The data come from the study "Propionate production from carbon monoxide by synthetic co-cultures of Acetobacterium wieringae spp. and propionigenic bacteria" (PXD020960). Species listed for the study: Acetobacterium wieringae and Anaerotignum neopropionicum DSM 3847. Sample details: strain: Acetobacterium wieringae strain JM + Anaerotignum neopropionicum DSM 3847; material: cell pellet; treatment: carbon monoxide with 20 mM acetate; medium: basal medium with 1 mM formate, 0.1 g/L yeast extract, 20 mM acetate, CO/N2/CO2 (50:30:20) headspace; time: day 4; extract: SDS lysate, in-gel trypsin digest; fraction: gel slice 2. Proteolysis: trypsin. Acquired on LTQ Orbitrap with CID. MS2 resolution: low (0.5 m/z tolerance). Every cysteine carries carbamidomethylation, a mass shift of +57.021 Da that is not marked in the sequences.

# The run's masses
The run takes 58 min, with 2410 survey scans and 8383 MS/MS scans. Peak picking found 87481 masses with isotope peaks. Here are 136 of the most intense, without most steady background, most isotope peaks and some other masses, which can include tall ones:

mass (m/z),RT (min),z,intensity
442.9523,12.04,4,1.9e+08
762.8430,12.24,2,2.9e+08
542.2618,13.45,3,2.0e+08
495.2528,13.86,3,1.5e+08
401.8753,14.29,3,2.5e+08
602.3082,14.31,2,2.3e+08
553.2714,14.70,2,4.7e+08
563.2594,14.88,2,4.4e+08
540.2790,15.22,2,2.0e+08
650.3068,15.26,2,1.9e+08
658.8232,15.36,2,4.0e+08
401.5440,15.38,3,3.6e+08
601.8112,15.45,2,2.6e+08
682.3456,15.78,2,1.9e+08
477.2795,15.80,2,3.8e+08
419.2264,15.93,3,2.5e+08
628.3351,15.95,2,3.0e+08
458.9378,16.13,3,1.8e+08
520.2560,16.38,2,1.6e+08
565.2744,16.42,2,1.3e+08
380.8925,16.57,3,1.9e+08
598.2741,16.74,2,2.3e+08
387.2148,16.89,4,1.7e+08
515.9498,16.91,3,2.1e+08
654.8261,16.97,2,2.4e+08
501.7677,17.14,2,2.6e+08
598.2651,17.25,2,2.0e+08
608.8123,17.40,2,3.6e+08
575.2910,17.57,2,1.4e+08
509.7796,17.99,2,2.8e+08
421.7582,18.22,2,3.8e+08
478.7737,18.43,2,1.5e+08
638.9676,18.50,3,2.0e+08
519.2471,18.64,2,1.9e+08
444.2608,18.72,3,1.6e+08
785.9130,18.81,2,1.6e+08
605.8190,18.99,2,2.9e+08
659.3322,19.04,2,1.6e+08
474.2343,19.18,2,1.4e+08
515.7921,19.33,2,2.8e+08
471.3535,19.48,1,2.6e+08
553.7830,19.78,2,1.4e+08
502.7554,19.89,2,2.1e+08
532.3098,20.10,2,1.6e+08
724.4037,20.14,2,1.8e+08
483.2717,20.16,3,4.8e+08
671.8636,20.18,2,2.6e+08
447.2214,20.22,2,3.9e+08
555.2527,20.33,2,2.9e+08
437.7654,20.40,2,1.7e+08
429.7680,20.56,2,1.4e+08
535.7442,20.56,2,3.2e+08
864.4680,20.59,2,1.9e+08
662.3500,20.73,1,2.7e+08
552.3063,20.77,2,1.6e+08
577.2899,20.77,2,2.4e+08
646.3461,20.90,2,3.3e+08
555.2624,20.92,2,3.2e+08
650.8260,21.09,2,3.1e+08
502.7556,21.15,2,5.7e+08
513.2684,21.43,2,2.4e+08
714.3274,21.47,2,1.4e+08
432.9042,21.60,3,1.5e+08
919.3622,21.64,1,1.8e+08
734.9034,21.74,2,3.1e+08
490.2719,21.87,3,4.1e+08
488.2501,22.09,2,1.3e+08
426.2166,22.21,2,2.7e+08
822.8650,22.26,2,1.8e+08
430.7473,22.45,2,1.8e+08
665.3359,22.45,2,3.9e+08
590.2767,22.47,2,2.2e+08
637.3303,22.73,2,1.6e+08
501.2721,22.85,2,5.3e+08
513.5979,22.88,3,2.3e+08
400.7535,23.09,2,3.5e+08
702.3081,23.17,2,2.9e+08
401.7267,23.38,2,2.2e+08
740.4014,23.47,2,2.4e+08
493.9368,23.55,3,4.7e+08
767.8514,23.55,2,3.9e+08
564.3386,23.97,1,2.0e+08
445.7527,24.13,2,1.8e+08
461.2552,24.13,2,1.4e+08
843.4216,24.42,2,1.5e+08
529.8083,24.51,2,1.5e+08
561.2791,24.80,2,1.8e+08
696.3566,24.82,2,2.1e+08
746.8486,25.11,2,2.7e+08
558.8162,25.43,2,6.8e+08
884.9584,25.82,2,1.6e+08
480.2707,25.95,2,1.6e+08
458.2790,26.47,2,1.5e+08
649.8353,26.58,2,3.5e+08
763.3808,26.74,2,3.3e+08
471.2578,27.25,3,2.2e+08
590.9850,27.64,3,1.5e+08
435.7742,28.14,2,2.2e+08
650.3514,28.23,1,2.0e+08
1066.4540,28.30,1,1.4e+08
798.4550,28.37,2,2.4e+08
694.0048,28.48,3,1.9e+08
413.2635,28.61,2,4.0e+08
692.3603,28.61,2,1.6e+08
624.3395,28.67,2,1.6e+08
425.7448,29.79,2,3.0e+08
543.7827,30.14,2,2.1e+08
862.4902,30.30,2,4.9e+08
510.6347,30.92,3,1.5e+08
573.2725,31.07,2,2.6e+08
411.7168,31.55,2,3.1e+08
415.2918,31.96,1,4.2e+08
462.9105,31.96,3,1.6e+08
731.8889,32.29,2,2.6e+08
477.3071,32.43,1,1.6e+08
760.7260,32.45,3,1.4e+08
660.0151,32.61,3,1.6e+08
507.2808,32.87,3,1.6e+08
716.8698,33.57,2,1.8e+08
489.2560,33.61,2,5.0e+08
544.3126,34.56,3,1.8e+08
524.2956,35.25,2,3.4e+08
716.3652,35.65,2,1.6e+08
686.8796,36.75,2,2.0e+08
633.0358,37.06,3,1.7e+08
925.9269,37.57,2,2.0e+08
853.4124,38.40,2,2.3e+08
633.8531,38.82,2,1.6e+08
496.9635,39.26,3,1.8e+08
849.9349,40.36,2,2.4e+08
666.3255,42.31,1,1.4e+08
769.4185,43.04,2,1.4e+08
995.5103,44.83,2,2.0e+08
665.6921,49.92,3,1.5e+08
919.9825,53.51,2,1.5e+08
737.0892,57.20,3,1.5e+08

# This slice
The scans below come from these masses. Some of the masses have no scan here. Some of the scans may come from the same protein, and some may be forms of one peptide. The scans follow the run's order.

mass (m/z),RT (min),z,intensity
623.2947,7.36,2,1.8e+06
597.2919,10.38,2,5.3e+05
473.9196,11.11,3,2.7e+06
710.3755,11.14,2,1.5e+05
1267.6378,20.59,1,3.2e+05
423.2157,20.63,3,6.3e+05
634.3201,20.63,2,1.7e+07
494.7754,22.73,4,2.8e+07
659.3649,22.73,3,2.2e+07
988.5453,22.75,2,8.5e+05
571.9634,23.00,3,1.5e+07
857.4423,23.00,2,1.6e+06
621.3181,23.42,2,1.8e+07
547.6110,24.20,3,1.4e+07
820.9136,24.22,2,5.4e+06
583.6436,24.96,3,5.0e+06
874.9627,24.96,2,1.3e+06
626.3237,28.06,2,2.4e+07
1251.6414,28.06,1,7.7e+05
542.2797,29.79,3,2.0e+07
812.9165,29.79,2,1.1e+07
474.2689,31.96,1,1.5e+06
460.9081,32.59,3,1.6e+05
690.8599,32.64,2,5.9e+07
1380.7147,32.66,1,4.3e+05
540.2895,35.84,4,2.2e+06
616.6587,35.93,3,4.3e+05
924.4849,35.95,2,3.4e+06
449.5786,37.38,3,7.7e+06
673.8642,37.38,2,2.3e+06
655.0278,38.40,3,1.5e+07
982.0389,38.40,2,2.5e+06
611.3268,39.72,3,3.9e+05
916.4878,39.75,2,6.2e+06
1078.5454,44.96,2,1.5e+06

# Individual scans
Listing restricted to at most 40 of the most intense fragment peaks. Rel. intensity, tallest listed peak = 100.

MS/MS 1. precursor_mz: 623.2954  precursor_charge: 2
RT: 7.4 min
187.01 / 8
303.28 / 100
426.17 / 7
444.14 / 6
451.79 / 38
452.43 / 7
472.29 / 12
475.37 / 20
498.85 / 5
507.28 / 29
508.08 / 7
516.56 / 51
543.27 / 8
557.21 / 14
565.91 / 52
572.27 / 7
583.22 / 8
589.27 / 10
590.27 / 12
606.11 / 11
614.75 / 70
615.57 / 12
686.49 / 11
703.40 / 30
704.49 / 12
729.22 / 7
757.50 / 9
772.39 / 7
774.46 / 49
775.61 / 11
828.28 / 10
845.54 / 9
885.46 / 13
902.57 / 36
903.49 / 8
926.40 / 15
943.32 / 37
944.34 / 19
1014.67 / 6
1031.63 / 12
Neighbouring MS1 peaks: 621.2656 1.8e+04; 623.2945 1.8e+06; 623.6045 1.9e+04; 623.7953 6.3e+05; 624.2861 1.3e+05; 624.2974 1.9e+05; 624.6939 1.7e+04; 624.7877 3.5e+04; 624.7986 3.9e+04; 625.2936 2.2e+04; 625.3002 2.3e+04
Call: DVEGAANNGDKR 99%
From: Acetate kinase (ackA, A0A5D0WVR3)
Annotation:
y2 303.28
precursor-18^2+ 614.75
y11^2+ 565.91
y10^2+ 516.56
y7 774.46
y9^2+ 451.79
b10 943.32
y9 902.57
y6 703.40
y10-18^2+ 507.28
y4 475.37
b10 M+1 944.34
b10-17 926.40
y9-17 885.46
y6 M+1 704.49
y10 1031.63
b5 472.29
y6-17 686.49
y7 M+1 775.61
b9 828.28
y5 589.27
y7-17 757.50
y8 845.54
y9 M+1 903.49
a2 187.01
b6 543.27
y5-17 572.27
y10-17 1014.67
a5 444.14

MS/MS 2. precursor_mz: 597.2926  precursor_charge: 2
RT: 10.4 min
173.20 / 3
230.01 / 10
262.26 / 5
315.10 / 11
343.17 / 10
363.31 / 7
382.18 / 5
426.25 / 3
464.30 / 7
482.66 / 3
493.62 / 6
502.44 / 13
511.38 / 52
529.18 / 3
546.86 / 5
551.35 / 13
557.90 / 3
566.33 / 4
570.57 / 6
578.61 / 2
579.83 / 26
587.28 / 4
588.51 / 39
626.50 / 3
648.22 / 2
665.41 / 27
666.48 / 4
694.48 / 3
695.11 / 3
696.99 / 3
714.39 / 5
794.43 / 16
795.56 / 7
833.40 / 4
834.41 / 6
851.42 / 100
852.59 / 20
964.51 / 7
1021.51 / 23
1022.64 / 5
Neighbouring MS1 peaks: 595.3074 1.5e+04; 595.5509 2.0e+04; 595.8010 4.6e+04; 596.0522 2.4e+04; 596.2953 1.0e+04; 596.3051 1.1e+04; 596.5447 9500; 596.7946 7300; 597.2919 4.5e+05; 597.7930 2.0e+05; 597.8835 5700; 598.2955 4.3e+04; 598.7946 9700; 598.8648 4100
Call: TAGLGENSTTSR 99%
From: Acetate kinase (ackA, A0A5D0WVR3)
Annotation:
y8 851.42
y10^2+ 511.38
precursor-18^2+ 588.51
y6 665.41
y10 1021.51
y8 M+1 852.59
y7 794.43
y5 551.35
y10-18^2+ 502.44
a4 315.10
b4 343.17
b3 230.01
y4 464.30
y3 363.31
y9 964.51
y7 M+1 795.56
y8-17 834.41
b5-18 382.18
y10 M+1 1022.64
y2 262.26
y11^2+ 546.86
y6 M+1 666.48
y8-18 833.40
y8^2+ 426.25
b6 529.18
b2 173.20

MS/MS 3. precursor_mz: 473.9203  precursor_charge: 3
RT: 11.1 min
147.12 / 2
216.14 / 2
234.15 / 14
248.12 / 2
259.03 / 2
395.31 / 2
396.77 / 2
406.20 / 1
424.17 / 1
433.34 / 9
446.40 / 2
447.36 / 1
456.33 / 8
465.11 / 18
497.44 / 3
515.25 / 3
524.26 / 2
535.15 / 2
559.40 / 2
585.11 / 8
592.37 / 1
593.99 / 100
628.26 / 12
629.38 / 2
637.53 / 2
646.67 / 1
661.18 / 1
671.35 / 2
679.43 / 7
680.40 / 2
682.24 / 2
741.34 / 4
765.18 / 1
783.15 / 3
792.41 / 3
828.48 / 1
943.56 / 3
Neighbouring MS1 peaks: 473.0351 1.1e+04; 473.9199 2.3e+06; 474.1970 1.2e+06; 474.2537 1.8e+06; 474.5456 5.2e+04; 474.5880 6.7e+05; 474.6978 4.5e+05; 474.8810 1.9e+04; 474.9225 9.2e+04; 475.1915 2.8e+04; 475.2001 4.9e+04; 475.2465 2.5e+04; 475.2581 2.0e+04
Call: RGEATIISDKDSK 99%
From: Acetate kinase (ackA, A0A5D0WVR3)
Annotation:
b11^2+ 593.99
y2 234.15
b6 628.26
b11-18^2+ or b11-17^2+ 585.11
y6 679.43
b7 741.34
b5 515.25
y7 792.41
b9 943.56
y7^2+ 396.77
b6 M+1 629.38
y1 147.12
y6 M+1 680.40
b8 828.48

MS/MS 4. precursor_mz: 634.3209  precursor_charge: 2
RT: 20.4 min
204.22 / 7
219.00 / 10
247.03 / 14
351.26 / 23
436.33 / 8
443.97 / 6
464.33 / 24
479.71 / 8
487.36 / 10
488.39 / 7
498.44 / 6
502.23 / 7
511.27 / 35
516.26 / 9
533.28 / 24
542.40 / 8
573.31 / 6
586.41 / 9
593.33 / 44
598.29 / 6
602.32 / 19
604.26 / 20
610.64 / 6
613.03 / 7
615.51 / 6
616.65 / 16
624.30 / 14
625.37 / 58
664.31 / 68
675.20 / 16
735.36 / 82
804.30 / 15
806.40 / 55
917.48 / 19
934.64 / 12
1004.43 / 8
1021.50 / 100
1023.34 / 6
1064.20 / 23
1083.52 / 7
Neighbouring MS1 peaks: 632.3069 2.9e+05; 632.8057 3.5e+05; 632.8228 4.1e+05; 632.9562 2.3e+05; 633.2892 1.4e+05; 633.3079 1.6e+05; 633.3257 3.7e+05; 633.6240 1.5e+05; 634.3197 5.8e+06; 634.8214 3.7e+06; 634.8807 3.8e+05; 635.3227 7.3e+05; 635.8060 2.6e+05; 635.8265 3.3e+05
Call: FVSQAAAELM[+15.9949]GK 99%
From: Acetate kinase (ackA, A0A5D0WVR3)
Annotation:
y10 1021.50
y7 735.36
y6 664.31
precursor-18^2+ 625.37
y8 806.40
y5 593.33
y10^2+ 511.27
y4 464.33
b5 533.28
y3 351.26
b6 604.26
b9 917.48
b7 675.20
b8 804.30
b2 247.03
y9 934.64
a2 219.00
b5-17 516.26
b6-18 586.41
y10-17 1004.43
y10-18^2+ 502.23
y2 204.22

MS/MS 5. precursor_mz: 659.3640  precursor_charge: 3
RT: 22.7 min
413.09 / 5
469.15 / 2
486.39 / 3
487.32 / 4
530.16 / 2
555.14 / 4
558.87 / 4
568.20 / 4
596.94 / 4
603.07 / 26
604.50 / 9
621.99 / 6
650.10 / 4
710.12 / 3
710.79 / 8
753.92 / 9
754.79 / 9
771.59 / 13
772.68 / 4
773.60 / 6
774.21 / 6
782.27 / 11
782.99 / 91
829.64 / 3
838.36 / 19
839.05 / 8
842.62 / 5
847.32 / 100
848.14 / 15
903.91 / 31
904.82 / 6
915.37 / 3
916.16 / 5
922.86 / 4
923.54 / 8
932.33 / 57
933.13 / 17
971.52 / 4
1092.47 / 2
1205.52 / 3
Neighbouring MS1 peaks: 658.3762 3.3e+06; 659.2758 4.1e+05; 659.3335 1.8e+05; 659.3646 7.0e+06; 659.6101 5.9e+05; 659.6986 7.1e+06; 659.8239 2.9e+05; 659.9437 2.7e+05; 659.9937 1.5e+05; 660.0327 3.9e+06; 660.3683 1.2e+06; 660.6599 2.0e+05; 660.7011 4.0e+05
Call: IGIEGSVLVHEAPGQDKVK 99%
From: Acetate kinase (ackA, A0A5D0WVR3)
Annotation:
y16^2+ 847.32
y18^2+ 932.33
y17^2+ 903.91
y17^3+ 603.07
y16-18^2+ or y16-17^2+ 838.36
y7 771.59
y15^2+ 782.27
y11^2+ 604.50
y14^2+ 753.92
y13^2+ 710.79
y8 842.62
y7 M+1 772.68
y9 971.52
y10^2+ 555.14
b11^2+ 568.20
y9^2+ 486.39

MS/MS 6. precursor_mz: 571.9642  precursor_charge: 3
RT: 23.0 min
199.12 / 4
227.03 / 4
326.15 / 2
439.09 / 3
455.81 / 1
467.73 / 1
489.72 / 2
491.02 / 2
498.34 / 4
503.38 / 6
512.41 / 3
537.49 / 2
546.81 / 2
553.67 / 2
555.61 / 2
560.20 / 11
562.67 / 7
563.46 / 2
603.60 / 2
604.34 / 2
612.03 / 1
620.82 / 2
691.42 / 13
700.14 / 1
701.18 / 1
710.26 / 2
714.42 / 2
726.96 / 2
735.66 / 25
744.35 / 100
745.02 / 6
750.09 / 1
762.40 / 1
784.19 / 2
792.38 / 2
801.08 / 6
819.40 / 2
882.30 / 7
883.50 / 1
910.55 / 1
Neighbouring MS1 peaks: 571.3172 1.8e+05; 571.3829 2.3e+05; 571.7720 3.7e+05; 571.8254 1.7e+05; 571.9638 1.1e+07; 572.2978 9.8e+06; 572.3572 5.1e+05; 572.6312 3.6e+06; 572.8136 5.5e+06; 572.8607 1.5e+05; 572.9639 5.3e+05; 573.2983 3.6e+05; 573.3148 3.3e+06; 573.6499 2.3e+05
Call: LISCHLGNGASLCAIK 99%
From: Acetate kinase (ackA, A0A5D0WVR3)
Annotation:
y14^2+ 744.35
y14-18^2+ or y14-17^2+ 735.66
y6 691.42
y15^2+ 801.08
b10-18^2+ 503.38
b2 227.03
a2 199.12
b10^2+ 512.41
y5 604.34

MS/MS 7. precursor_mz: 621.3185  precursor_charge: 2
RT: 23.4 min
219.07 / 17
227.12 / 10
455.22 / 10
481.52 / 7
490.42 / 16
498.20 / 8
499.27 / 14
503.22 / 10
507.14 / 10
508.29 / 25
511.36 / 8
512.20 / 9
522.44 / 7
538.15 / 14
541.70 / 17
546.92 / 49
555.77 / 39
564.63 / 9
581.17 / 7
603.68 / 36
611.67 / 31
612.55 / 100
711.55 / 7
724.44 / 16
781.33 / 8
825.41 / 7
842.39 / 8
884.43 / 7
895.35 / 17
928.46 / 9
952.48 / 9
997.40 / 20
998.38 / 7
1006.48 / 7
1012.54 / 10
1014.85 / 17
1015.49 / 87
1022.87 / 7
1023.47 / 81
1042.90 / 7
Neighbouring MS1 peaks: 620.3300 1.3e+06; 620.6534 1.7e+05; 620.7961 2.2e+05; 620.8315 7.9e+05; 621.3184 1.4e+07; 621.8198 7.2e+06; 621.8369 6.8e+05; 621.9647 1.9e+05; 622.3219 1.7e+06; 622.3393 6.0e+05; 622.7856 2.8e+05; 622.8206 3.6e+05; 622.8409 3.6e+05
Relative to scan 6, the neutral mass is about 472.25 Da lighter. Shared peaks include scan 6's b2 and b10^2+. Shifted by that mass, divided by the ion's charge: that scan's y6 to 219.07 (y2 here), y14^2+ to 508.29 (y10^2+ here).
Call: LISCHLGNGASL 99%
From: Acetate kinase (ackA, A0A5D0WVR3)
Annotation:
precursor-18^2+ 612.55
y10 1015.49
b10 1023.47
b11^2+ or y11-18^2+ 555.77
y10^2+ 508.29
y10-18 997.40
y2 219.07
b8 895.35
b6 724.44
y10-18^2+ 499.27
b2 227.12
b10^2+ 512.20
b9 952.48
y9 928.46
b7 781.33
b10-17 1006.48

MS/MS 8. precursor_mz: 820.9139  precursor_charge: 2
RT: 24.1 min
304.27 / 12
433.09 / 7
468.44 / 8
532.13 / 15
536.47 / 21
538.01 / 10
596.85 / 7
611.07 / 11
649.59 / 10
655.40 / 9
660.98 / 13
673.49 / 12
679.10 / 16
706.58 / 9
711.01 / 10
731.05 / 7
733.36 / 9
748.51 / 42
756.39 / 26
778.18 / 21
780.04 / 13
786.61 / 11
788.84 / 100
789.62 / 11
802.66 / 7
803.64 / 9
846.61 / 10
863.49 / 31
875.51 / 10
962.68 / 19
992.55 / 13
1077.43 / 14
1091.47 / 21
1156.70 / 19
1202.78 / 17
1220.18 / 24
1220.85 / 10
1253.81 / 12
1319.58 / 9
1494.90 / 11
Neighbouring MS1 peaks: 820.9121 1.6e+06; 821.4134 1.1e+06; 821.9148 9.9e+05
Call: GYTVEEVDVLM[+15.9949]NKK 99%
From: Acetate kinase (ackA, A0A5D0WVR3)
Annotation:
y6 748.51
y7 863.49
y4 536.47
b7 778.18
y9 1091.47
y8 962.68
b5-18 532.13
b9 992.55
b3-18 304.27
b13 1494.90
y10^2+ 611.07
y10 1220.85
b8-18 875.51
y12^2+ 711.01
y5 649.59
y11 1319.58

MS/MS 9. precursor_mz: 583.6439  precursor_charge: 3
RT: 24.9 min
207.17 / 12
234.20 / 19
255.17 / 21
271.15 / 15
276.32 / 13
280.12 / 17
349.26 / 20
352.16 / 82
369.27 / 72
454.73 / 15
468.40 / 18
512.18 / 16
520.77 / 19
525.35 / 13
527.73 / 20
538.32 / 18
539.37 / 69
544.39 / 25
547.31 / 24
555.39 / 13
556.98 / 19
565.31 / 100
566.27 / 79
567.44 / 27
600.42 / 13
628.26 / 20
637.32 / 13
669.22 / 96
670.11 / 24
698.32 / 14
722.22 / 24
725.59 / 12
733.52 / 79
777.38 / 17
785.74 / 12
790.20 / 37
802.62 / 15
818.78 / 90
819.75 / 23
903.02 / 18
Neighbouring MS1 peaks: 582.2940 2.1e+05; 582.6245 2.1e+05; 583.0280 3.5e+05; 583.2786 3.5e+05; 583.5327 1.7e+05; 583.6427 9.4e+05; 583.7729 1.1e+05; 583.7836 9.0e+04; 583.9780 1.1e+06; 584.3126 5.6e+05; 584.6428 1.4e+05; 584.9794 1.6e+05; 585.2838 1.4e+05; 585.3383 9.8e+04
Compared with scan 5, this peptide measures about 227.16 Da lighter. Moved by the same mass, divided by the ion's charge: scan 5's y7 to 544.39 (y5 here), y16^2+ to 733.52 (y14^2+ here), y17^2+ to 790.20 (y15^2+ here), y18^2+ to 818.78 (y16^2+ here).
Call: IGIEGSVLVHEAPGQDK 99%
From: Acetate kinase (ackA, A0A5D0WVR3)
Annotation:
y13^2+ 669.22
y16^2+ 818.78
y14^2+ 733.52
b6-18 539.37
y15^2+ 790.20
y5 544.39
y10^2+ 547.31

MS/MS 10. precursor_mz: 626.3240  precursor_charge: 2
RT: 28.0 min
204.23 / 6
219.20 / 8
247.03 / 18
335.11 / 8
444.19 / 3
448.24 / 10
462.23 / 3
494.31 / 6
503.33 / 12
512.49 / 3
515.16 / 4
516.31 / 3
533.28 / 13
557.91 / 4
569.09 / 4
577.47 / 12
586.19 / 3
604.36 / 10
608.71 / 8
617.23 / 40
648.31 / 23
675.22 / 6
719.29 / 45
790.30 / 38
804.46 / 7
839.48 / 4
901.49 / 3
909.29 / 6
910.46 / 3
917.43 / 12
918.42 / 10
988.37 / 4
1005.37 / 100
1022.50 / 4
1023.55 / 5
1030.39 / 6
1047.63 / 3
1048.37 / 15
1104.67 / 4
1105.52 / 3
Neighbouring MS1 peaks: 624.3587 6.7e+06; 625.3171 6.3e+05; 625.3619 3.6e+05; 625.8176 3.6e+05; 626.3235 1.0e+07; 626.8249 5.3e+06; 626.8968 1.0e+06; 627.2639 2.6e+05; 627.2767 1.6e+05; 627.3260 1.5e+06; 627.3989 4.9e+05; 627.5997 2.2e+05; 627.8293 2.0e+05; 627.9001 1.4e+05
Relative to scan 4, this peptide measures about 15.99 Da lighter. Shared peaks include scan 4's b2, b5, b6, b7, b8, b9 and y2. Moved by the same mass: scan 4's y3 to 335.11, y4 to 448.24, y5 to 577.47, y6 to 648.31, y7 to 719.29.
Call: FVSQAAAELMGK 99%
From: Acetate kinase (ackA, A0A5D0WVR3)
Annotation:
y10 1005.37
y7 719.29
precursor-18^2+ 617.23
y8 790.30
y6 648.31
b2 247.03
b10 1048.37
b5 533.28
b9 917.43
y10^2+ 503.33
y5 577.47
b6 604.36
y4 448.24
a2 219.20
y3 335.11
b8 804.46
b7 675.22
b10-18 1030.39
y2 204.23
y10-17 988.37
b5-18 515.16
y11 1104.67
b4-18 444.19
b4 462.23
b6-18 586.19
y9-17 901.49

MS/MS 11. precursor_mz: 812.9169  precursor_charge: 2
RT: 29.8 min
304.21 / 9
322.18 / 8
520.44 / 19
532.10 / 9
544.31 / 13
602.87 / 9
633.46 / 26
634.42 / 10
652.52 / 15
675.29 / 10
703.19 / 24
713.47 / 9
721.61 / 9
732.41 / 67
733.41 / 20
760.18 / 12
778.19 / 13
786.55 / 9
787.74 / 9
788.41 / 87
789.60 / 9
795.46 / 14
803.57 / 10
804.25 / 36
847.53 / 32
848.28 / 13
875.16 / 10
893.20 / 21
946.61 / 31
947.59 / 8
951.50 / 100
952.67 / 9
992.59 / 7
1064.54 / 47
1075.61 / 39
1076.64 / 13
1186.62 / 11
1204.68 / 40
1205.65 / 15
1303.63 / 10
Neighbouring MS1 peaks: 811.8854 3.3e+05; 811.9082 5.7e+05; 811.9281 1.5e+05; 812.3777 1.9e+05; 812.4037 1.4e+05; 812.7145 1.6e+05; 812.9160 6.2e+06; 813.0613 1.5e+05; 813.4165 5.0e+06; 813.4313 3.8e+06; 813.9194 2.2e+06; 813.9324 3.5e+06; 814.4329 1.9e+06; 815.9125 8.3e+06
Against scan 8, this peptide measures about 15.99 Da lighter. Recurring here: that scan's b7 and b9. Moved by the same mass: that scan's y4 to 520.44, y5 to 633.46, y6 to 732.41, y7 to 847.53, y8 to 946.61.
Call: GYTVEEVDVLMNKK 99%
From: Acetate kinase (ackA, A0A5D0WVR3)
Annotation:
y6 732.41
y10 1204.68
y9 1075.61
precursor-18^2+ 804.25
y7 847.53
y8 946.61
y5 633.46
y12^2+ 703.19
b8 893.20
y6 M+1 733.41
y4 520.44
y10 M+1 1205.65
y11^2+ 652.52
y9 M+1 1076.64
b7 778.19
y10-18 1186.62
y11 1303.63
y5 M+1 634.42
b3-18 304.21
y10^2+ 602.87
b5-18 532.10
b3 322.18
y8 M+1 947.59
b9 992.59

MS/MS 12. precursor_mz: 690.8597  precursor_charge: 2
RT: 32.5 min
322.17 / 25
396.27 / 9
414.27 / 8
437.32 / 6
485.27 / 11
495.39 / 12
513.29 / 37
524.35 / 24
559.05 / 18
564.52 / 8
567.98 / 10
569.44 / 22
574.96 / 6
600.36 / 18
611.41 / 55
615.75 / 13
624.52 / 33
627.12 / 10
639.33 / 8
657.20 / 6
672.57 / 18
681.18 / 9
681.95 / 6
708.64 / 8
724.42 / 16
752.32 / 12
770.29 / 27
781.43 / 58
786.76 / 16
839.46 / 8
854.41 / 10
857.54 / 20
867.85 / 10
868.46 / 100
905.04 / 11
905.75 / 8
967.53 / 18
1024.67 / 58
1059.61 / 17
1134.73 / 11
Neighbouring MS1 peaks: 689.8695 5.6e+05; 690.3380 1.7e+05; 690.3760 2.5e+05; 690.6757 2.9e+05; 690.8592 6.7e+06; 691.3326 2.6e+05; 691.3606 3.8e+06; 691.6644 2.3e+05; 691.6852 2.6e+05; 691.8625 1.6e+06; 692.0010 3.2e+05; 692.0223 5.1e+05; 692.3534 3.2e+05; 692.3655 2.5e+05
Call: SGVLGVSGISSDFR 99%
From: Acetate kinase (ackA, A0A5D0WVR3)
Annotation:
y8 868.46
y7 781.43
y10 1024.67
y5 611.41
b6 513.29
y2 322.17
y4 524.35
y11^2+ 569.44
b10 857.54
b7 600.36
y9 967.53
b12 1059.61
y6 724.42
b6-18 495.39
a6 485.27
b5-18 396.27
b8-18 639.33
b10-18 839.46
b5 414.27
y3 437.32

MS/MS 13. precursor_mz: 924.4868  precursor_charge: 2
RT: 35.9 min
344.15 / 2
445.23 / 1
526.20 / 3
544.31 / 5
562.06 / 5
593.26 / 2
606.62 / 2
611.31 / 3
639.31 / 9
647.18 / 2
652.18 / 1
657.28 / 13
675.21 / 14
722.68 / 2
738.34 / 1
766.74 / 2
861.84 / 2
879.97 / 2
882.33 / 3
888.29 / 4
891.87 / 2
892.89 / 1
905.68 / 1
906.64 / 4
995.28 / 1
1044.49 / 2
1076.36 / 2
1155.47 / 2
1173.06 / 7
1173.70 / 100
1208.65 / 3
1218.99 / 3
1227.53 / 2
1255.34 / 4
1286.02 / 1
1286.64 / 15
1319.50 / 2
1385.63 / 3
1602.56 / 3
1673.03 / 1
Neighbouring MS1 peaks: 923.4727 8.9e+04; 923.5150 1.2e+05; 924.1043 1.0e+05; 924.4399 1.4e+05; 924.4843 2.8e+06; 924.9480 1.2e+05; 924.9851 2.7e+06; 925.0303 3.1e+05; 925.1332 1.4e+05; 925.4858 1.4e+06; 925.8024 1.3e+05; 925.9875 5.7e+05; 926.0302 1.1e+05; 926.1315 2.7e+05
Call: TTIM[+15.9949]VIPTNEELMIAR 90%
From: Acetate kinase (ackA, A0A5D0WVR3)
Annotation:
y10 1173.70
y11 1286.64
b6 675.21
b6-18 657.28
b5 562.06
b5-18 544.31
y12 1385.63
b14 1602.56
y10-18 1155.47
y9 1076.36
a6 647.18
b11-18 1227.53

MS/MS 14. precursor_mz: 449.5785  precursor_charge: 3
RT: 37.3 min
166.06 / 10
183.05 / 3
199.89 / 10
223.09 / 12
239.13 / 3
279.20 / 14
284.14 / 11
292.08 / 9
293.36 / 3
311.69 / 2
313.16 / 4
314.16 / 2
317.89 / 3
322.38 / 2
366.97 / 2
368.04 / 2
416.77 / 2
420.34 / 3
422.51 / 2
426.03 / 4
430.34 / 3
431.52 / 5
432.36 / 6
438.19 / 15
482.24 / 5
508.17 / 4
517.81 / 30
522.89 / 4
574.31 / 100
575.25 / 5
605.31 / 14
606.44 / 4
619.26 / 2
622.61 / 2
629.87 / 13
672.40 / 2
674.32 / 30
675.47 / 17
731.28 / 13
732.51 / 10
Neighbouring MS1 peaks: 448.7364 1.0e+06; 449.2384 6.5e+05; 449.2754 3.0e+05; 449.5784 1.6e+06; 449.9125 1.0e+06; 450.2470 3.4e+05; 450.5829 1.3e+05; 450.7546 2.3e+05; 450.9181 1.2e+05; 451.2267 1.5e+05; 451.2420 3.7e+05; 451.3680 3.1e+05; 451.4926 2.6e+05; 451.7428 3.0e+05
Call: AQLALDIFHYR 99%
From: Acetate kinase (ackA, A0A5D0WVR3)
Annotation:
y9^2+ 574.31
y8^2+ 517.81
y4-17 605.31
b2 199.89
y7^2+ 482.24
b3 313.16
y4-17 M+1 606.44
b2-17 183.05
y4^2+ 311.69

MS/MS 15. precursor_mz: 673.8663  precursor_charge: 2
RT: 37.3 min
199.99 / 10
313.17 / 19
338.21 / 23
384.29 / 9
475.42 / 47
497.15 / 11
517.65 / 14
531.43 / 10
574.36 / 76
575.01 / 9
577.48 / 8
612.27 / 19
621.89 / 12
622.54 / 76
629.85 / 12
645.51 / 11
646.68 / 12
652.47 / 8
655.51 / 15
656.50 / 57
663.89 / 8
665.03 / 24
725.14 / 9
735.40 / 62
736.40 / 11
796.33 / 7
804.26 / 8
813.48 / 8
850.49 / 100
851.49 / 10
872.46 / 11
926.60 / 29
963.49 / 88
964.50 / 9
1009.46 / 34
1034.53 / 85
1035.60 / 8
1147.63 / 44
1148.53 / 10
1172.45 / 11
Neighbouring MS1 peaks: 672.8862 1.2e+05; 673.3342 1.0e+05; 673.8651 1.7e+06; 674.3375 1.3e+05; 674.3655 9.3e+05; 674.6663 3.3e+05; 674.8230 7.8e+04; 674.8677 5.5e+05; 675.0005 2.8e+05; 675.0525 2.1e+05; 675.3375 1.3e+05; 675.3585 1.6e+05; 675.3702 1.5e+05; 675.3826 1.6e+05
Same neutral mass as scan 14, in a different charge state and at about the same time. Recurring here: that scan's b2, b3, y8^2+ and y9^2+.
Call: AQLALDIFHYR 99%
From: Acetate kinase (ackA, A0A5D0WVR3)
Annotation:
y6 850.49
y7 963.49
y8 1034.53
y9^2+ 574.36
y4 622.54
y5 735.40
y3 475.42
y9 1147.63
b9 1009.46
precursor-18^2+ 665.03
y2 338.21
b3 313.17
b6 612.27
y8^2+ 517.65
y5 M+1 736.40
b8 872.46
b5 497.15
b10 1172.45
y6 M+1 851.49
y9 M+1 1148.53
b2 199.99
b4 384.29
y7 M+1 964.50
y8 M+1 1035.60

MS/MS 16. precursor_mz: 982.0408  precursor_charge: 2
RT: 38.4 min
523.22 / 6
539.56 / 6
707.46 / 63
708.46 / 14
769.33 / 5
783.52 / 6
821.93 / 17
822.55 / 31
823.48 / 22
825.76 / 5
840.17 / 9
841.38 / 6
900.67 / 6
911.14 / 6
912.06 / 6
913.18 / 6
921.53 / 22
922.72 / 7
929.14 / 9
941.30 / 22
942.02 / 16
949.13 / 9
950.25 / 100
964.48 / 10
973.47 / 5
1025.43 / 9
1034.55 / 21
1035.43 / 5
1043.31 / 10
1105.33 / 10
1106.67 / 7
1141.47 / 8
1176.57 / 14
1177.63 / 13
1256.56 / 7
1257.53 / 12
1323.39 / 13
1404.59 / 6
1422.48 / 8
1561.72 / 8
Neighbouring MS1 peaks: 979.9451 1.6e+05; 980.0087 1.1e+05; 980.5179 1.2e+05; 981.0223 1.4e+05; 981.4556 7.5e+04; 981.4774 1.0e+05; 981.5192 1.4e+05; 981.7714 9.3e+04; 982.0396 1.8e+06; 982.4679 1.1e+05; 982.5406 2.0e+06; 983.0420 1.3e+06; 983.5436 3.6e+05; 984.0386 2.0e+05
Call: EALNLVM[+15.9949]AALVDPAHGVVK 99%
From: Acetate kinase (ackA, A0A5D0WVR3)
Annotation:
y7 707.46
y8 822.55
y9 921.53
y10 1034.55
y7 M+1 708.46
y12 1176.57
y12 M+1 1177.63
y13 1323.39
y11 1105.33
b10-17 1025.43
b9 929.14
b8-18 840.17
b11 1141.47
b15 1561.72
b12 1256.56
y9 M+1 922.72
b5-18 523.22
y14-18 1404.59
b7-18 769.33
y10 M+1 1035.43
y16^2+ 825.76

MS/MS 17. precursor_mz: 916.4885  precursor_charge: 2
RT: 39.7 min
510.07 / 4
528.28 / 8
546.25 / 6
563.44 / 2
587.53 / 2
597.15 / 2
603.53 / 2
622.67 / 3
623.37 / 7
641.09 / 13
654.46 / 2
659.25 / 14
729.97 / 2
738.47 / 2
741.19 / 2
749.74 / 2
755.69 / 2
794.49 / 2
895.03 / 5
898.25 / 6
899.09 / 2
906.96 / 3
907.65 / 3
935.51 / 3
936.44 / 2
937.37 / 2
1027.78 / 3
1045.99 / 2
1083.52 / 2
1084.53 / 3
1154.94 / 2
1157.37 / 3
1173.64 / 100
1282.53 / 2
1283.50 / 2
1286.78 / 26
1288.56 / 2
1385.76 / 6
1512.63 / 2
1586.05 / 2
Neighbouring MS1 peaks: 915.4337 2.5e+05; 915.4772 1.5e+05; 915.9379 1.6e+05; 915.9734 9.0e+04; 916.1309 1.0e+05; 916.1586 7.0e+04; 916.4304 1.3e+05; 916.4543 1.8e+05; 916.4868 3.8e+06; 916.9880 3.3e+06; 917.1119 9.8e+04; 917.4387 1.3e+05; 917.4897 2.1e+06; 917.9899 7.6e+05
Relative to scan 13, this peptide measures about 16.00 Da lighter. Recurring here: scan 13's y10, y11 and y12. Shifted by that mass: that scan's b5 to 546.25, b6 to 659.25.
Call: TTIMVIPTNEELMIAR 90%
From: Acetate kinase (ackA, A0A5D0WVR3)
Annotation:
y10 1173.64
y11 1286.78
b6 659.25
b6-18 641.09
b5-18 528.28
y12 1385.76
b5 546.25
precursor-18^2+ 907.65
b7-18 738.47

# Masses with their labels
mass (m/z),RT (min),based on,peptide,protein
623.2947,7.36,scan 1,DVEGAANNGDKR,ackA
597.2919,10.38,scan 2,TAGLGENSTTSR,ackA
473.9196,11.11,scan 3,RGEATIISDKDSK,ackA
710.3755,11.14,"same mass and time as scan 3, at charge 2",RGEATIISDKDSK,ackA
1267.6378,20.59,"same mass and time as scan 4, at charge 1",FVSQAAAELM[+15.9949]GK,ackA
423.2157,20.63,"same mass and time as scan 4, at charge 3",FVSQAAAELM[+15.9949]GK,ackA
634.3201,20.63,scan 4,FVSQAAAELM[+15.9949]GK,ackA
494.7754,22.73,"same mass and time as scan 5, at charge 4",IGIEGSVLVHEAPGQDKVK,ackA
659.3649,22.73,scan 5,IGIEGSVLVHEAPGQDKVK,ackA
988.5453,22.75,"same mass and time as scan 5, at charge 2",IGIEGSVLVHEAPGQDKVK,ackA
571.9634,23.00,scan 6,LISCHLGNGASLCAIK,ackA
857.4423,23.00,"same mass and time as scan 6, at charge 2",LISCHLGNGASLCAIK,ackA
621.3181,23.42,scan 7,LISCHLGNGASL,ackA
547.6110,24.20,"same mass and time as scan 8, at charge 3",GYTVEEVDVLM[+15.9949]NKK,ackA
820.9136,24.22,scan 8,GYTVEEVDVLM[+15.9949]NKK,ackA
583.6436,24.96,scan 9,IGIEGSVLVHEAPGQDK,ackA
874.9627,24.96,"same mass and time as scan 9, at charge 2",IGIEGSVLVHEAPGQDK,ackA
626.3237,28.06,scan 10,FVSQAAAELMGK,ackA
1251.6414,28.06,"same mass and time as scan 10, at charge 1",FVSQAAAELMGK,ackA
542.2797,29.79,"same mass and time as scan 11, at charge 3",GYTVEEVDVLMNKK,ackA
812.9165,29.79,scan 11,GYTVEEVDVLMNKK,ackA
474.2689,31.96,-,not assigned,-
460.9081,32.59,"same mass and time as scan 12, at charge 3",SGVLGVSGISSDFR,ackA
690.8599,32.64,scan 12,SGVLGVSGISSDFR,ackA
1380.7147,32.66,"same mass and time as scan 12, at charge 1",SGVLGVSGISSDFR,ackA
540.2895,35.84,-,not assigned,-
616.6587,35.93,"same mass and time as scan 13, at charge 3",TTIM[+15.9949]VIPTNEELMIAR,ackA
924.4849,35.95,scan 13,TTIM[+15.9949]VIPTNEELMIAR,ackA
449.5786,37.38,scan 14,AQLALDIFHYR,ackA
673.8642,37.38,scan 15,AQLALDIFHYR,ackA
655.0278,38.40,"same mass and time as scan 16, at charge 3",EALNLVM[+15.9949]AALVDPAHGVVK,ackA
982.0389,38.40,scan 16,EALNLVM[+15.9949]AALVDPAHGVVK,ackA
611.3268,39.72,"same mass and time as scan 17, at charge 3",TTIMVIPTNEELMIAR,ackA
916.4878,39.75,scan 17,TTIMVIPTNEELMIAR,ackA
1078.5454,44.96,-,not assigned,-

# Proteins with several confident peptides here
- Scans 1, 2, 3, 4, 5, 6, 7, 8, 9, 10, 11, 12, 13, 14, 15, 16 and 17: 13 peptides of Acetate kinase (ackA, A0A5D0WVR3). These scans cover residues 34-52, 62-80, 186-197, 204-219, 257-307, 328-339 and 361-389 of its 396 residues.